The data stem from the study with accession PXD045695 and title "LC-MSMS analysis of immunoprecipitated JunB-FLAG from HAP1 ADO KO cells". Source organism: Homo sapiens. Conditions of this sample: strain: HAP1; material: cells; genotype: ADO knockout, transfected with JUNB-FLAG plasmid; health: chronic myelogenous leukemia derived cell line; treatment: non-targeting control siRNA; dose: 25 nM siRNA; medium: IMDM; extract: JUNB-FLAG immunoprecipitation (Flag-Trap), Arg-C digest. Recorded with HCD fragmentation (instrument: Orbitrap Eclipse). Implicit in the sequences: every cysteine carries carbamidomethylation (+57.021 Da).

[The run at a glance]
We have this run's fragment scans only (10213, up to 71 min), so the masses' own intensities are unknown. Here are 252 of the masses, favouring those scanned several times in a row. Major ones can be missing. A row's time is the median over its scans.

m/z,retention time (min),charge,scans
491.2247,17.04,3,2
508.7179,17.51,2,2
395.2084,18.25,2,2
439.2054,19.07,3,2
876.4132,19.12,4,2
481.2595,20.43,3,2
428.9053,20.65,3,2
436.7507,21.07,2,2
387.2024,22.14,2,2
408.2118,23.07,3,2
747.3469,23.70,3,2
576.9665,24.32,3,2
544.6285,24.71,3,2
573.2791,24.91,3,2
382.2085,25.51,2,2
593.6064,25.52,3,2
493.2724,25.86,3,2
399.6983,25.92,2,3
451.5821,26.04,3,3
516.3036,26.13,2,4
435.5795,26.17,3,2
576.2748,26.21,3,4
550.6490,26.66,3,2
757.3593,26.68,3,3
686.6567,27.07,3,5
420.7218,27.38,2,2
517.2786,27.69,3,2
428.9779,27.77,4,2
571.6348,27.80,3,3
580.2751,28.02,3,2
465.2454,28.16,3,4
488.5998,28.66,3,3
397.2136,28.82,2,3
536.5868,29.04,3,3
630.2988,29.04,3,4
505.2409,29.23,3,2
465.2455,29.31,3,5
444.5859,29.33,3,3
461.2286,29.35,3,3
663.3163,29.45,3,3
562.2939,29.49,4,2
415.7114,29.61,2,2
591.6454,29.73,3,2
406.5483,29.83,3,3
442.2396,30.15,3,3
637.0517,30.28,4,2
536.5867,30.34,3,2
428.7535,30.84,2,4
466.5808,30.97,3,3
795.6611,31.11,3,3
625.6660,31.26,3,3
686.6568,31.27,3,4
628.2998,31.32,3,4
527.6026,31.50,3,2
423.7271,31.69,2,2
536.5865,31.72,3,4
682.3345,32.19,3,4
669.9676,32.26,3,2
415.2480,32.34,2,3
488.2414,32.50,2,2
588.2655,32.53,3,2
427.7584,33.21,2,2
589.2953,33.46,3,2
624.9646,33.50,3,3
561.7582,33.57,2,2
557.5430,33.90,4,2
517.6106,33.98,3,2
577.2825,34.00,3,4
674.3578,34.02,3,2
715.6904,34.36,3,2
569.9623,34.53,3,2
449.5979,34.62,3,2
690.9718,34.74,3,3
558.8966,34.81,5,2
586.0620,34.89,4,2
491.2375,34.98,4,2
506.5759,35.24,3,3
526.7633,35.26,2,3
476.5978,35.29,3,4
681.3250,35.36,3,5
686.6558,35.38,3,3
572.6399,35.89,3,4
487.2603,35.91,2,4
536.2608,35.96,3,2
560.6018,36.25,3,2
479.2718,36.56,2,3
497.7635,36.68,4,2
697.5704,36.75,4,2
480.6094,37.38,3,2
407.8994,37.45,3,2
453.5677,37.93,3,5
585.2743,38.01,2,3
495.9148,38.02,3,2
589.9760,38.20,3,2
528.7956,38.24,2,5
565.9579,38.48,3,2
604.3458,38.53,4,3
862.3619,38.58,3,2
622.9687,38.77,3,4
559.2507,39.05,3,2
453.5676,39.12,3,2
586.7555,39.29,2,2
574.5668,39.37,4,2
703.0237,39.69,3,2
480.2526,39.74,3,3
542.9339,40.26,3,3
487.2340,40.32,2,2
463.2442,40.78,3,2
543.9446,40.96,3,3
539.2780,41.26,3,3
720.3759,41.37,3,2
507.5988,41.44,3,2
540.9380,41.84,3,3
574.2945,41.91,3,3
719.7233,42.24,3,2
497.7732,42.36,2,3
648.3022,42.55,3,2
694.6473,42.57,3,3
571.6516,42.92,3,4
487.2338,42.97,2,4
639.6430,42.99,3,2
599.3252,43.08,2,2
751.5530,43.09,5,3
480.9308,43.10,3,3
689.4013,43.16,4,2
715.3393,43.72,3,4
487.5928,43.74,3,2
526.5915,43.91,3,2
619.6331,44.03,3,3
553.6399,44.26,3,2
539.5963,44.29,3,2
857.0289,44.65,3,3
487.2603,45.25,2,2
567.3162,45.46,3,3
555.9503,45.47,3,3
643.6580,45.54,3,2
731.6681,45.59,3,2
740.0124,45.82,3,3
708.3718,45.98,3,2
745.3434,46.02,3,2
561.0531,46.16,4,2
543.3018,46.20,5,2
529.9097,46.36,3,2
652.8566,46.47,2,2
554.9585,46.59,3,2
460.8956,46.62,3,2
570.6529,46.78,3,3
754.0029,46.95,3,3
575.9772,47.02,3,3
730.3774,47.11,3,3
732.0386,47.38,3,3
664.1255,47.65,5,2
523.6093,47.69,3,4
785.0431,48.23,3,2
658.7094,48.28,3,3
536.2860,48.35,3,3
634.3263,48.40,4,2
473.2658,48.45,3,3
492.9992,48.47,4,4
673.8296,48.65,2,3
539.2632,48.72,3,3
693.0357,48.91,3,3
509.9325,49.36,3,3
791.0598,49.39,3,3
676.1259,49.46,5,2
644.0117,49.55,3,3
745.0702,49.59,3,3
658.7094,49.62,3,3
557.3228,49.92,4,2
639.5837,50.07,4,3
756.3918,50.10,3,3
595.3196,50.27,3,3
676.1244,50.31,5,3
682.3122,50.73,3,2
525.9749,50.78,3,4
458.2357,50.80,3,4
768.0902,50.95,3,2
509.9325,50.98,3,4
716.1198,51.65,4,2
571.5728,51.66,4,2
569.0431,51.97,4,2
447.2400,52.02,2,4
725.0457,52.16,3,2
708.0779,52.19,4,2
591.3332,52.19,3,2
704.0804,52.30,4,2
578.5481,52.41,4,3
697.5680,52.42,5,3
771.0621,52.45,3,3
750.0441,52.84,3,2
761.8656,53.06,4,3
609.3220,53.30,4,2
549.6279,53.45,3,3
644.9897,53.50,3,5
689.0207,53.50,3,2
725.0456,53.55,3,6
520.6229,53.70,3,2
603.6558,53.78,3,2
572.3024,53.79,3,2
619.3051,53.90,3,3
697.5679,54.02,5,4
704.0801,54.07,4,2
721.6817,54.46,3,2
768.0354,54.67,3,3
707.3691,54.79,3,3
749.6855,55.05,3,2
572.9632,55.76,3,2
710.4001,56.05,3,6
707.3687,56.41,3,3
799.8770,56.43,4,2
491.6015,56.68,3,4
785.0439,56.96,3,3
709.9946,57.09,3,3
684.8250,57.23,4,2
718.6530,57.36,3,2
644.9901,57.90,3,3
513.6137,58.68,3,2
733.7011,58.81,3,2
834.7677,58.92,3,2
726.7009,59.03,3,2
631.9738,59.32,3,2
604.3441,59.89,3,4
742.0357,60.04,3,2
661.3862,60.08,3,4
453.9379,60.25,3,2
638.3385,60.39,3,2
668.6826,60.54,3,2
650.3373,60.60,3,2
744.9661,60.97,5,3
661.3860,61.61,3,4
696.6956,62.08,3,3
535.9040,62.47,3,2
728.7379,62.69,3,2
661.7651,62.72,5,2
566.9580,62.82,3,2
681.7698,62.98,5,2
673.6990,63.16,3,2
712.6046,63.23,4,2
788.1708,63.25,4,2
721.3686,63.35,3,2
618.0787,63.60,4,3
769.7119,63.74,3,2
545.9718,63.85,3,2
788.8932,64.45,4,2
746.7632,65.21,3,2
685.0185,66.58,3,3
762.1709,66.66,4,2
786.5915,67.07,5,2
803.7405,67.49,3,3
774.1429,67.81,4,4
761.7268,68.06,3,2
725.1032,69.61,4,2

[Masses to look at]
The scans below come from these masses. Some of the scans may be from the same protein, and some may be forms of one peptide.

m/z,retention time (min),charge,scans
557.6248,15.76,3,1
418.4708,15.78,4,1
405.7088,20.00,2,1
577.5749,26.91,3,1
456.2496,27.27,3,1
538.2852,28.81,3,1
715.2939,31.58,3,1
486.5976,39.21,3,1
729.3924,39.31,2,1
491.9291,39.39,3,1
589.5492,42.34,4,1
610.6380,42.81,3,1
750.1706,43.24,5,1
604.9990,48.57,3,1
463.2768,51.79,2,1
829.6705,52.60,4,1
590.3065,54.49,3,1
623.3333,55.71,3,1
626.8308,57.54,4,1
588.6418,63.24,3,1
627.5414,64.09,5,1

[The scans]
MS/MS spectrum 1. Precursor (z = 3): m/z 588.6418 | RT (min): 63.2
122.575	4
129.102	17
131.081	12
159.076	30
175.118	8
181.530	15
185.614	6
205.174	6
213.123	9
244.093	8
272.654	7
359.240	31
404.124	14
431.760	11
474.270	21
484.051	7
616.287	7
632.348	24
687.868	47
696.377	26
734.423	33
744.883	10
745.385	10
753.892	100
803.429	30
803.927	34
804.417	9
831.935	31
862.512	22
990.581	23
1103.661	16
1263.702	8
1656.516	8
Peptide call: TGVDQCIQKFLDIAR
Est. probability: 99%
Protein: Mediator of RNA polymerase II transcription subunit 28 (MED28, Q9H204)
Identified fragments:
753.892 → y12^2
687.868 → y11-17^2
803.927 → y13^2 isotope
734.423 → y6
359.240 → y3
831.935 → y14^2
803.429 → y13^2
159.076 → b2
696.377 → y11^2
632.348 → y10^2
990.581 → y8
862.512 → y7
474.270 → y4
1103.661 → y9
404.124 → internal-DQC
131.081 → a2
431.760 → y7^2
745.385 → y12-17^2
744.883 → y12-18^2
1263.702 → y10
244.093 → internal-DQ
175.118 → y1

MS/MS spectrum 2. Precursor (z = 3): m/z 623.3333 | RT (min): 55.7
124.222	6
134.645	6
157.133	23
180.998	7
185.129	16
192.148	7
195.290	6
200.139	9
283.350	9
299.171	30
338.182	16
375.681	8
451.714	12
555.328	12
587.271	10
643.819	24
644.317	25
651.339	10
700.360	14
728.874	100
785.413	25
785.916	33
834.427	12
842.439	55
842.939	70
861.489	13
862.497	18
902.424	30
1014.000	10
Peptide call: ALNLGILRDPGSEIEDR
Est. probability: 90%
Protein: Intermembrane lipid transfer protein VPS13B (VPS13B, Q7Z7G8)
Identified fragments:
728.874 → y13^2
842.939 → y15^2 isotope
842.439 → y15^2
785.916 → y14^2 isotope
299.171 → b3
902.424 → y8
644.317 → y11^2 isotope
785.413 → y14^2
643.819 → y11^2
157.133 → a2
185.129 → b2
700.360 → y12^2
451.714 → y8^2
587.271 → y10^2

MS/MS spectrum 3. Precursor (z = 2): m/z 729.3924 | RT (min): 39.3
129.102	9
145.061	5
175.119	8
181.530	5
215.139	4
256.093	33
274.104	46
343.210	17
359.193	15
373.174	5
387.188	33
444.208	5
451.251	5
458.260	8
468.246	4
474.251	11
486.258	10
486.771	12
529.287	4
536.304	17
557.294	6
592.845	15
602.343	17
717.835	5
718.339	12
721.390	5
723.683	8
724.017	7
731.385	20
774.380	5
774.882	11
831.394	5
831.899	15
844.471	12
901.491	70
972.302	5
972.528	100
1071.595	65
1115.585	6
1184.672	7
Peptide call: GSEIVAGLEKMPAR
Est. probability: 99%
Protein: Progranulin (GRN, P28799)
Identified fragments:
972.528 → y9
901.491 → y8
1071.595 → y10
274.104 → b3
387.188 → b4
256.093 → b3-18
731.385 → y6
602.343 → y5
536.304 → y10^2
343.210 → y3
592.845 → y11^2
359.193 → a4
844.471 → y7
486.771 → y9^2
474.251 → y4
486.258 → b5
458.260 → a5
175.119 → y1
1184.672 → y11
1115.585 → b11
557.294 → b6
451.251 → y8^2
145.061 → b2
468.246 → b5-18

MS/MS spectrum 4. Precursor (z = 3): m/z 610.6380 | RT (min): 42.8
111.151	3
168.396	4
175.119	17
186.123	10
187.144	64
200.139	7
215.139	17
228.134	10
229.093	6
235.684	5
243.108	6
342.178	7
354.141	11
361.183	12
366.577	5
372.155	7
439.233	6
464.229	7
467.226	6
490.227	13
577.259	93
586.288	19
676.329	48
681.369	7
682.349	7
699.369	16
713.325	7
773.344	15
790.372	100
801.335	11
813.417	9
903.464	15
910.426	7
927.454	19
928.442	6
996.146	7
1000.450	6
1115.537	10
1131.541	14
Peptide call: TIEQNINNLNVSEADR
Est. probability: 99%
Protein: Condensin complex subunit 2 (NCAPH, Q15003)
Identified fragments:
790.372 → y7
577.259 → y5
187.144 → a2
676.329 → y6
927.454 → b8
586.288 → b5
175.119 → y1
215.139 → b2
699.369 → b6
773.344 → y7-17
903.464 → y8
1131.541 → y10
490.227 → y4
361.183 → y3
354.141 → internal-EQN-18
228.134 → internal-NI
813.417 → b7
342.178 → internal-NIN
372.155 → internal-EQN
682.349 → b6-17
910.426 → b8-17
200.139 → internal-NI-28
243.108 → internal-QN
229.093 → internal-NN

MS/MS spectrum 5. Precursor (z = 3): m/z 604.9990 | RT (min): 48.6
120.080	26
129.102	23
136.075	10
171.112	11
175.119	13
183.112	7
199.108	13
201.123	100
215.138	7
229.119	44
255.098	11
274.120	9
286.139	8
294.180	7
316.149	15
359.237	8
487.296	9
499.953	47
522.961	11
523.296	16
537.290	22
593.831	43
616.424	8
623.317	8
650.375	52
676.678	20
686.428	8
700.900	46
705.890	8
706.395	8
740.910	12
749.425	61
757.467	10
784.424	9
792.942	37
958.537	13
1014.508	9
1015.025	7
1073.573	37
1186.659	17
Peptide call: DLSPTLIDNSAAKQLAR
Est. probability: 99%
Protein: CTTNBP2 N-terminal-like protein (CTTNBP2NL, Q9P2B4)
Identified fragments:
201.123 → a2
749.425 → y14^2
650.375 → y12^2
499.953 → y14^3
700.900 → y13^2
229.119 → b2
593.831 → y11^2
792.942 → y15^2
1073.573 → y10
537.290 → y10^2
1186.659 → y11
316.149 → b3
175.119 → y1
958.537 → y9
199.108 → internal-PT
740.910 → y14-17^2
171.112 → internal-PT-28
757.467 → y7
784.424 → b15^2
487.296 → y4
286.139 → internal-SPT
359.237 → y3
686.428 → y6
215.138 → internal-TL

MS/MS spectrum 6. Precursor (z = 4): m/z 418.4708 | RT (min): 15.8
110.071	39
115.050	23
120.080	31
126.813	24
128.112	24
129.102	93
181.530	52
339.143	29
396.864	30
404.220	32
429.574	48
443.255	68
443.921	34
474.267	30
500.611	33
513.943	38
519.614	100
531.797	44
Peptide call: GGGGDHKPQGKKTKFE
Est. probability: 90%
Protein: Nucleolin (NCL, P19338)
Identified fragments:
519.614 → y14^3
443.255 → y11^3
531.797 → y9^2
110.071 → imm(H)
500.611 → y13^3
120.080 → imm(F)
474.267 → y8-18^2
115.050 → b2

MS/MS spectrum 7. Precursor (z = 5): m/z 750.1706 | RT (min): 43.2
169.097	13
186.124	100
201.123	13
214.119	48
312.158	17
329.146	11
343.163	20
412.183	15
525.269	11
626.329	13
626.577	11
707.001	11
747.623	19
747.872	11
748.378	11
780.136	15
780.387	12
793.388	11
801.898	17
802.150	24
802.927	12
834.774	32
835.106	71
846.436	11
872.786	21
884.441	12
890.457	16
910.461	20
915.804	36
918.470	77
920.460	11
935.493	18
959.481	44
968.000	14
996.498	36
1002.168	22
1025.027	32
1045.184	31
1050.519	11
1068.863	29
Peptide call: NVESIAEQMENPDLKNVGSSTGEKNERTSVAGTVR
Est. probability: 90%
Protein: NAD-dependent protein deacetylase sirtuin-1 (SIRT1, Q96EB6)
Identified fragments:
186.124 → a2
918.470 → y18^2
835.106 → y24^3 isotope
214.119 → b2
959.481 → y27^3
915.804 → y26^3
1025.027 → y20^2
834.774 → y24^3
1045.184 → y29^3
1068.863 → y30^3
1002.168 → y28^3
872.786 → y25^3
343.163 → b3
412.183 → b4-18
968.000 → y19^2
201.123 → internal-SI
802.927 → y15^2
525.269 → b5-18
329.146 → internal-AEQ
846.436 → y16^2

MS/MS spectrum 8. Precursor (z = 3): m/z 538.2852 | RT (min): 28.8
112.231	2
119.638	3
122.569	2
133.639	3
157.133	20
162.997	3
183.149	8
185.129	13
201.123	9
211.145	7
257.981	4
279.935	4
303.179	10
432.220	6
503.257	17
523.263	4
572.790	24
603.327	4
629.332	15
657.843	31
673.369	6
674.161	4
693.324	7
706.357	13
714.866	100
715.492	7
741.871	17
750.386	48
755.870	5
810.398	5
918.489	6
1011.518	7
Peptide call: LANGLGREEAVAEGAR
Est. probability: 99%
Protein: Interferon regulatory factor 2-binding protein 1 (IRF2BP1, Q8IU81)
Identified fragments:
714.866 → y14^2
750.386 → y15^2
657.843 → y13^2
572.790 → y11^2
157.133 → a2
503.257 → y5
741.871 → y15-17^2
629.332 → y12^2
185.129 → b2
706.357 → y14-17^2
303.179 → y3
1011.518 → b10
673.369 → y7
432.220 → y4

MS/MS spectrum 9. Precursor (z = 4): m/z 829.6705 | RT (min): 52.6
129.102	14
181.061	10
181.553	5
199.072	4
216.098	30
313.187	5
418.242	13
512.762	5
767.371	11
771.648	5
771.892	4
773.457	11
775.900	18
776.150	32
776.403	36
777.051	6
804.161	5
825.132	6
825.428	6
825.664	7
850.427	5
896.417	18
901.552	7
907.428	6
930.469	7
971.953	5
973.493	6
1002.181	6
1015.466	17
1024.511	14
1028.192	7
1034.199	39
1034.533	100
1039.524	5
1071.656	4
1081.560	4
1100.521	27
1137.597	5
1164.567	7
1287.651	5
Peptide call: SQPSKTLFVKGLSEDTTEETLKESFDGSVR
Est. probability: 90%
Protein: Nucleolin (NCL, P19338)
Identified fragments:
1034.533 → y28^3 isotope
1034.199 → y28^3
776.403 → y28^4 2nd isotope
776.150 → y28^4 isotope
216.098 → b2
1100.521 → y20^2
896.417 → y8
775.900 → y28^4
1015.466 → y18^2
1024.511 → y9
418.242 → y4
767.371 → y7
1164.567 → y21^2
907.428 → y16^2
313.187 → internal-PSK
971.953 → y17^2
1137.597 → y10
512.762 → y9^2
1287.651 → y23^2
1039.524 → b19^2
199.072 → b2-17

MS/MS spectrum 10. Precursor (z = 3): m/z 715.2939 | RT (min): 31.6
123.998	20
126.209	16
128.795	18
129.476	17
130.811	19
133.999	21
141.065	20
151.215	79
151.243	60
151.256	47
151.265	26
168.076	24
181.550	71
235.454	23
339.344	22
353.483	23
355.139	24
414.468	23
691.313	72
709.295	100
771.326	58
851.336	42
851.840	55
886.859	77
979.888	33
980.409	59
Peptide call: QGWACCPYRQGVCCADR
Est. probability: 90%
Protein: Progranulin (GRN, P28799)
Identified fragments:
709.295 → parent-18^3
886.859 → y14^2
691.313 → y11^2
771.326 → y12^2
851.840 → y13^2 isotope
851.336 → y13^2
979.888 → y15^2
168.076 → b2-18
355.139 → b3-17

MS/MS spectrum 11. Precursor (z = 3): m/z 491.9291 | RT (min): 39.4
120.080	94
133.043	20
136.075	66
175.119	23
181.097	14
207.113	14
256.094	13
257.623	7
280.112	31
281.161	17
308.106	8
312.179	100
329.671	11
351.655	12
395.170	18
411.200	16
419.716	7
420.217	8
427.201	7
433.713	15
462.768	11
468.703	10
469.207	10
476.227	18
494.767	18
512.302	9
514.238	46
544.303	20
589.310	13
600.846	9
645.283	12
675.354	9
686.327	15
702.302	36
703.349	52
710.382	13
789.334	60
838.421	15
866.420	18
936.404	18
Against scan 3, the neutral mass is about 16.00 Da heavier. Shared peaks include that scan's y1. Moved by the same mass, divided by the ion's charge: scan 3's y9^2 to 494.767, y10^2 to 544.303, y11^2 to 600.846.
Peptide call: GSEIVAGLEKM[Oxidation]PAR
Est. probability: 90%
Protein: Progranulin (GRN, P28799)
Identified fragments:
175.119 → y1
544.303 → y10^2
494.767 → y9^2
838.421 → b9-18
256.094 → b3-18
462.768 → y9-64^2
512.302 → y10-64^2
600.846 → y11^2
Likely interfering peptide: FGRDLNYCFSGMSDHR/4 at m/z 491.21, with y2 312.179, b4 476.227, y4 514.238, b5 589.310, y6 702.302, b6 703.349, y7 789.334, b7 866.420, y8 936.404

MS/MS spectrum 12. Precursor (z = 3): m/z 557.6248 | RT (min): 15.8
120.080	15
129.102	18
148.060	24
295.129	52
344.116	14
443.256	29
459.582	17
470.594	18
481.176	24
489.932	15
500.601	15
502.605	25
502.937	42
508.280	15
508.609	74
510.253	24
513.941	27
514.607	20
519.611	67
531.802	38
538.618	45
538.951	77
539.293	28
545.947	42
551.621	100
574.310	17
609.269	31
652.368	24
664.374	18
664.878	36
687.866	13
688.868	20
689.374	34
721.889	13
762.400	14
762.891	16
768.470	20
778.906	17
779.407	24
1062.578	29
Same neutral mass as scan 6, in a different charge state and at about the same time. Recurring here: that scan's y9^2, y13^3 and y14^3.
Peptide call: GGGGDHKPQGKKTKFE
Est. probability: 99%
Protein: Nucleolin (NCL, P19338)
Identified fragments:
551.621 → parent-18^3
538.951 → y15^3 isotope
519.611 → y14^3
295.129 → y2
538.618 → y15^3
531.802 → y9^2
609.269 → b7
1062.578 → y9
148.060 → y1
481.176 → b6
510.253 → b11^2
779.407 → y14^2 isotope
652.368 → y5
688.868 → b14^2
664.374 → y11^2
778.906 → y14^2
574.310 → b12^2
500.601 → y13^3
120.080 → imm(F)
762.400 → b15^2
344.116 → b5
721.889 → y12^2

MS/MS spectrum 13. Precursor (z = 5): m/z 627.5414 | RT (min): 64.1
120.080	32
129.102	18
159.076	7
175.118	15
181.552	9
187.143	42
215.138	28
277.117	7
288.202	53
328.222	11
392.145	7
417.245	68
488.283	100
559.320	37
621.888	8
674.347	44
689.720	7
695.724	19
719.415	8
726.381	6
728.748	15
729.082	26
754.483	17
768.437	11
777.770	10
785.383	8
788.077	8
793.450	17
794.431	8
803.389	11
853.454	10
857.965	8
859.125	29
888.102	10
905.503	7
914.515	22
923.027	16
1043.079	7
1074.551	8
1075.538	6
Peptide call: TLLAKNLPYKVTQDELKEVFEDAAEIR
Est. probability: 99%
Protein: Nucleolin (NCL, P19338)
Identified fragments:
488.283 → y4
417.245 → y3
288.202 → y2
674.347 → y6
187.143 → a2
559.320 → y5
120.080 → imm(F)
859.125 → b22^3
215.138 → b2
729.082 → b19^3 isotope
914.515 → b16^2
695.724 → b18^3
754.483 → b7
793.450 → b14^2
728.748 → b19^3
175.118 → y1
328.222 → b3
803.389 → y7
777.770 → b20^3
857.965 → b15^2
785.383 → y7-18
392.145 → internal-FED
905.503 → b16-18^2
277.117 → internal-FE
1043.079 → b18^2

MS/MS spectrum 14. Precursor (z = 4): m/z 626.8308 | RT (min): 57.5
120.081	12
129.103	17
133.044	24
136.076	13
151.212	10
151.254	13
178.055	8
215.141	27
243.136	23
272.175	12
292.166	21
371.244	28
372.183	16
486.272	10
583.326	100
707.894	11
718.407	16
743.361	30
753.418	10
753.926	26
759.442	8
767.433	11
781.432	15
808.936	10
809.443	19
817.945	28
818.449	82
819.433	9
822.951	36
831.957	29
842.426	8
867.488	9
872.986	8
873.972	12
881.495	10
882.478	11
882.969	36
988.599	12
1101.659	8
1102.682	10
Peptide call: KMLNLLLERDTSFTVCPDVPR
Est. probability: 90%
Protein: M-phase inducer phosphatase 3 (CDC25C, P30307)
Identified fragments:
583.326 → y5
822.951 → b14-18^2
743.361 → y6
831.957 → b14^2
371.244 → y3
215.141 → internal-LE-28
133.044 → imm(C(cam))
243.136 → internal-LE
292.166 → y5^2
372.183 → y6^2
781.432 → b13^2
272.175 → y2
120.081 → imm(F)
707.894 → b12^2
881.495 → b15^2
486.272 → y4
872.986 → b15-17^2
842.426 → y7

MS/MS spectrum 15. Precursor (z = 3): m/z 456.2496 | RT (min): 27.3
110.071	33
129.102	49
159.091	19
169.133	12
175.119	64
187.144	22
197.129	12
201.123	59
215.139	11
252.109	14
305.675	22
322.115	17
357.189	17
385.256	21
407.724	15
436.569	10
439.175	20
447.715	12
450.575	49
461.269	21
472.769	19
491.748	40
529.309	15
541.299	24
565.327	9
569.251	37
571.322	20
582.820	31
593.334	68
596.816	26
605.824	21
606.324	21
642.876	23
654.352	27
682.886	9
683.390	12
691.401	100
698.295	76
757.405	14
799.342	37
Peptide call: REAPRWDAPLR
Est. probability: 99%
Protein: Progranulin (GRN, P28799)
Identified fragments:
175.119 → y1
450.575 → parent-17^3
491.748 → b8^2
596.816 → b10^2
541.299 → y9^2
305.675 → b5^2
606.324 → y10^2 isotope
385.256 → y3
605.824 → y10^2
571.322 → y5
159.091 → imm(W)
357.189 → b3
757.405 → y6
447.715 → b7-17^2

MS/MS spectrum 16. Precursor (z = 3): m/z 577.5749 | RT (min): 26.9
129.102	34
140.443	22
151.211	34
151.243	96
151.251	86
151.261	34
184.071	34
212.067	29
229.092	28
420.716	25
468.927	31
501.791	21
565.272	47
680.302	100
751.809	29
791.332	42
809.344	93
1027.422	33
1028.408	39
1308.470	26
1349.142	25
Peptide call: NNSEKMSMEDENFR
Est. probability: 90%
Protein: Zinc finger CCCH domain-containing protein 14 (ZC3H14, Q6PJT7)
Identified fragments:
680.302 → y5
809.344 → y6
565.272 → y4
791.332 → b7
1027.422 → y8
212.067 → b2-17
751.809 → y12^2
229.092 → b2

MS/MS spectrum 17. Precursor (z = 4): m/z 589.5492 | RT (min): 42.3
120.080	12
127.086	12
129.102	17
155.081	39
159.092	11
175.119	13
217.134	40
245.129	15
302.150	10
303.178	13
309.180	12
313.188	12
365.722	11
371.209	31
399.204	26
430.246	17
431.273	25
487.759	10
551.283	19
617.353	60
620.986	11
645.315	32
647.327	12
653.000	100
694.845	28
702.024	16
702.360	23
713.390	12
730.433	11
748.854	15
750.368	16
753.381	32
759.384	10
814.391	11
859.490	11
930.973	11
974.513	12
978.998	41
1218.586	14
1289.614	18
Peptide call: PGPFPSKQQVADEDEIWKQR
Est. probability: 90%
Identified fragments:
653.000 → y16^3
617.353 → y4
978.998 → y16^2
217.134 → internal-PF-28
155.081 → b2
753.381 → y19^3
645.315 → y10^2
371.209 → a4
694.845 → y11^2
399.204 → b4
431.273 → y3
702.360 → y17^3 isotope
1289.614 → y10
430.246 → y6^2
702.024 → y17^3
750.368 → y12-17^2
245.129 → internal-PF
748.854 → b14^2
1218.586 → y9
303.178 → y2
175.119 → y1
974.513 → y7
313.188 → internal-PSK
127.086 → a2
309.180 → y4^2
120.080 → imm(F)
859.490 → y6
365.722 → y5^2
730.433 → y5
814.391 → y13-17^2
159.092 → imm(W)
487.759 → y7^2
302.150 → internal-GPF

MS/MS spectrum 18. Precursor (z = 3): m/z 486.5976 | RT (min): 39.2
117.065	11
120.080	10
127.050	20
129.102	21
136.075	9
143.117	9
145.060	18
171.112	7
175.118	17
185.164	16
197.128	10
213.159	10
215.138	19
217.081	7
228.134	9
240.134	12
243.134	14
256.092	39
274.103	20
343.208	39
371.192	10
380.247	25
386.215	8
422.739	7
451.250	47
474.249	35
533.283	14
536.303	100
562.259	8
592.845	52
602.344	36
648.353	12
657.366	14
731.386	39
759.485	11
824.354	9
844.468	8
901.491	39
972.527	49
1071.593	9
The same neutral mass as scan 3, in a different charge state and at about the same time. The peaks in common include that scan's y6, y7, y8, y8^2, y9, y10, y10^2 and y11^2.
Peptide call: GSEIVAGLEKMPAR
Est. probability: 99%
Protein: Progranulin (GRN, P28799)
Identified fragments:
536.303 → y10^2
592.845 → y11^2
972.527 → y9
451.250 → y8^2
901.491 → y8
256.092 → b3-18
343.208 → y3
731.386 → y6
602.344 → y5
474.249 → y4
274.103 → b3
127.050 → b2-18
215.138 → internal-EI-28
145.060 → b2
175.118 → y1
185.164 → internal-IV-28
657.366 → y12^2
243.134 → internal-EI
648.353 → y12-18^2
117.065 → a2
213.159 → internal-IV
371.192 → internal-AGLE
143.117 → internal-VA-28
1071.593 → y10
228.134 → internal-VAG
844.468 → y7
171.112 → internal-VA
422.739 → y7^2
217.081 → internal-SE

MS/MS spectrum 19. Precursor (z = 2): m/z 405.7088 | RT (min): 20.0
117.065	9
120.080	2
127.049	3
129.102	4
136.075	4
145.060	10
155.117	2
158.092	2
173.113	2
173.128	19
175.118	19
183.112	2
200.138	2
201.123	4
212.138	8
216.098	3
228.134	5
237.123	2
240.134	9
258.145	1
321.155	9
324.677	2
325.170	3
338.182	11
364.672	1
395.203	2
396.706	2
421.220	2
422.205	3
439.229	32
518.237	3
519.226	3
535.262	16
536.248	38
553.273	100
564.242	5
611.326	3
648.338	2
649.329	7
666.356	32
Peptide call: GSLNTYR
Est. probability: 99%
Protein: Transcription initiation factor IIA subunit 2 (GTF2A2, P52657)
Identified fragments:
553.273 → y4
536.248 → y4-17
439.229 → y3
666.356 → y5
173.128 → internal-SL-28
175.118 → y1
535.262 → y4-18
338.182 → y2
145.060 → b2
321.155 → y2-17
117.065 → a2
240.134 → b3-18
649.329 → y5-17
228.134 → internal-LN
201.123 → internal-SL
136.075 → imm(Y)
325.170 → y5-17^2
422.205 → y3-17
216.098 → internal-NT
127.049 → b2-18
183.112 → internal-SL-18
158.092 → y1-17
324.677 → y5-18^2
396.706 → parent-18^2
421.220 → y3-18
200.138 → internal-LN-28
258.145 → b3

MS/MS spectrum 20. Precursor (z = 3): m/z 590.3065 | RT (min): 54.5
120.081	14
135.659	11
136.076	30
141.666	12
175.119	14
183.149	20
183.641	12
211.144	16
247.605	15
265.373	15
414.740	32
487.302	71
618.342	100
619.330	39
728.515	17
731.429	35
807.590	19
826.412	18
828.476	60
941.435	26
Peptide call: YGKYNISDPLMALQR
Est. probability: 90%
Protein: CTTNBP2 N-terminal-like protein (CTTNBP2NL, Q9P2B4)
Identified fragments:
618.342 → y5
487.302 → y4
828.476 → y7
731.429 → y6
414.740 → y7^2
136.076 → imm(Y)
941.435 → b8
183.149 → internal-PL-28
826.412 → b7
211.144 → internal-PL
175.119 → y1

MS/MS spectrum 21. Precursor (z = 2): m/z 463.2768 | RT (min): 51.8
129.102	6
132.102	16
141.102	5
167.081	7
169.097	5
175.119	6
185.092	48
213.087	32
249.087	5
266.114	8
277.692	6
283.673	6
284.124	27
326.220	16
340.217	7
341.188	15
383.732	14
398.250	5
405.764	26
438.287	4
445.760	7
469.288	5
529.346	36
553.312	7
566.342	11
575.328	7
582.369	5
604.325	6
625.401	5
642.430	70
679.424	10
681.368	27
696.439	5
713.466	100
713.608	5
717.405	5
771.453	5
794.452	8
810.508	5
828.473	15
Peptide call: DPALRQLL
Est. probability: 99%
Protein: Progranulin (GRN, P28799)
Identified fragments:
713.466 → y6
642.430 → y5
185.092 → a2
529.346 → y4
213.087 → b2
284.124 → b3
681.368 → b6
405.764 → y7^2
132.102 → y1
341.188 → b6^2
566.342 → internal-PALRQ
679.424 → internal-PALRQL
794.452 → b7
266.114 → b3-18
553.312 → b5
469.288 → internal-ALRQ
625.401 → y5-17
398.250 → internal-LRQ
169.097 → internal-PA
141.102 → internal-PA-28
696.439 → y6-17

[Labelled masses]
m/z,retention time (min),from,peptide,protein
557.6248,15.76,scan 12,GGGGDHKPQGKKTKFE,NCL
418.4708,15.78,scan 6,GGGGDHKPQGKKTKFE,NCL
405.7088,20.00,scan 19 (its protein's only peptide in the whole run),GSLNTYR,GTF2A2 (rests on one peptide)
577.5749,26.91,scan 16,NNSEKMSMEDENFR,ZC3H14
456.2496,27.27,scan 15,REAPRWDAPLR,GRN
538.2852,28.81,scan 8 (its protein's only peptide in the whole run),LANGLGREEAVAEGAR,IRF2BP1 (rests on one peptide)
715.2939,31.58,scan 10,QGWACCPYRQGVCCADR,GRN
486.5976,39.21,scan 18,GSEIVAGLEKMPAR,GRN
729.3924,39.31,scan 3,GSEIVAGLEKMPAR,GRN
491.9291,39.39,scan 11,GSEIVAGLEKM[Oxidation]PAR,GRN
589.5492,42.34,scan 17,PGPFPSKQQVADEDEIWKQR,-
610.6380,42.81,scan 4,TIEQNINNLNVSEADR,NCAPH
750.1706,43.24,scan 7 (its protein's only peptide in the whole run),NVESIAEQMENPDLKNVGSSTGEKNERTSVAGTVR,SIRT1 (rests on one peptide)
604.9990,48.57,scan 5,DLSPTLIDNSAAKQLAR,CTTNBP2NL
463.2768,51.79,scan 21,DPALRQLL,GRN
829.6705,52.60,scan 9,SQPSKTLFVKGLSEDTTEETLKESFDGSVR,NCL
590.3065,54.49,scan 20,YGKYNISDPLMALQR,CTTNBP2NL
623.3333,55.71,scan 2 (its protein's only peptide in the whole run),ALNLGILRDPGSEIEDR,VPS13B (rests on one peptide)
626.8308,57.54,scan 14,KMLNLLLERDTSFTVCPDVPR,CDC25C
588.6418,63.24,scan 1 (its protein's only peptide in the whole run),TGVDQCIQKFLDIAR,MED28 (rests on one peptide)
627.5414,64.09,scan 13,TLLAKNLPYKVTQDELKEVFEDAAEIR,NCL

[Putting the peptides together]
- Scans 3, 10, 11, 15, 18 and 21: 4 peptides of Progranulin (GRN, P28799). These scans cover residues 419-432, 539-555 and 575-593 of its 593 residues.
- Scans 5 and 20: 2 peptides of CTTNBP2 N-terminal-like protein (CTTNBP2NL, Q9P2B4). These scans cover residues 45-59 and 486-502 of its 639 residues.
- Scans 6, 9, 12 and 13: 3 peptides of Nucleolin (NCL, P19338). These scans cover residues 394-420, 568-597 and 695-710 of its 710 residues.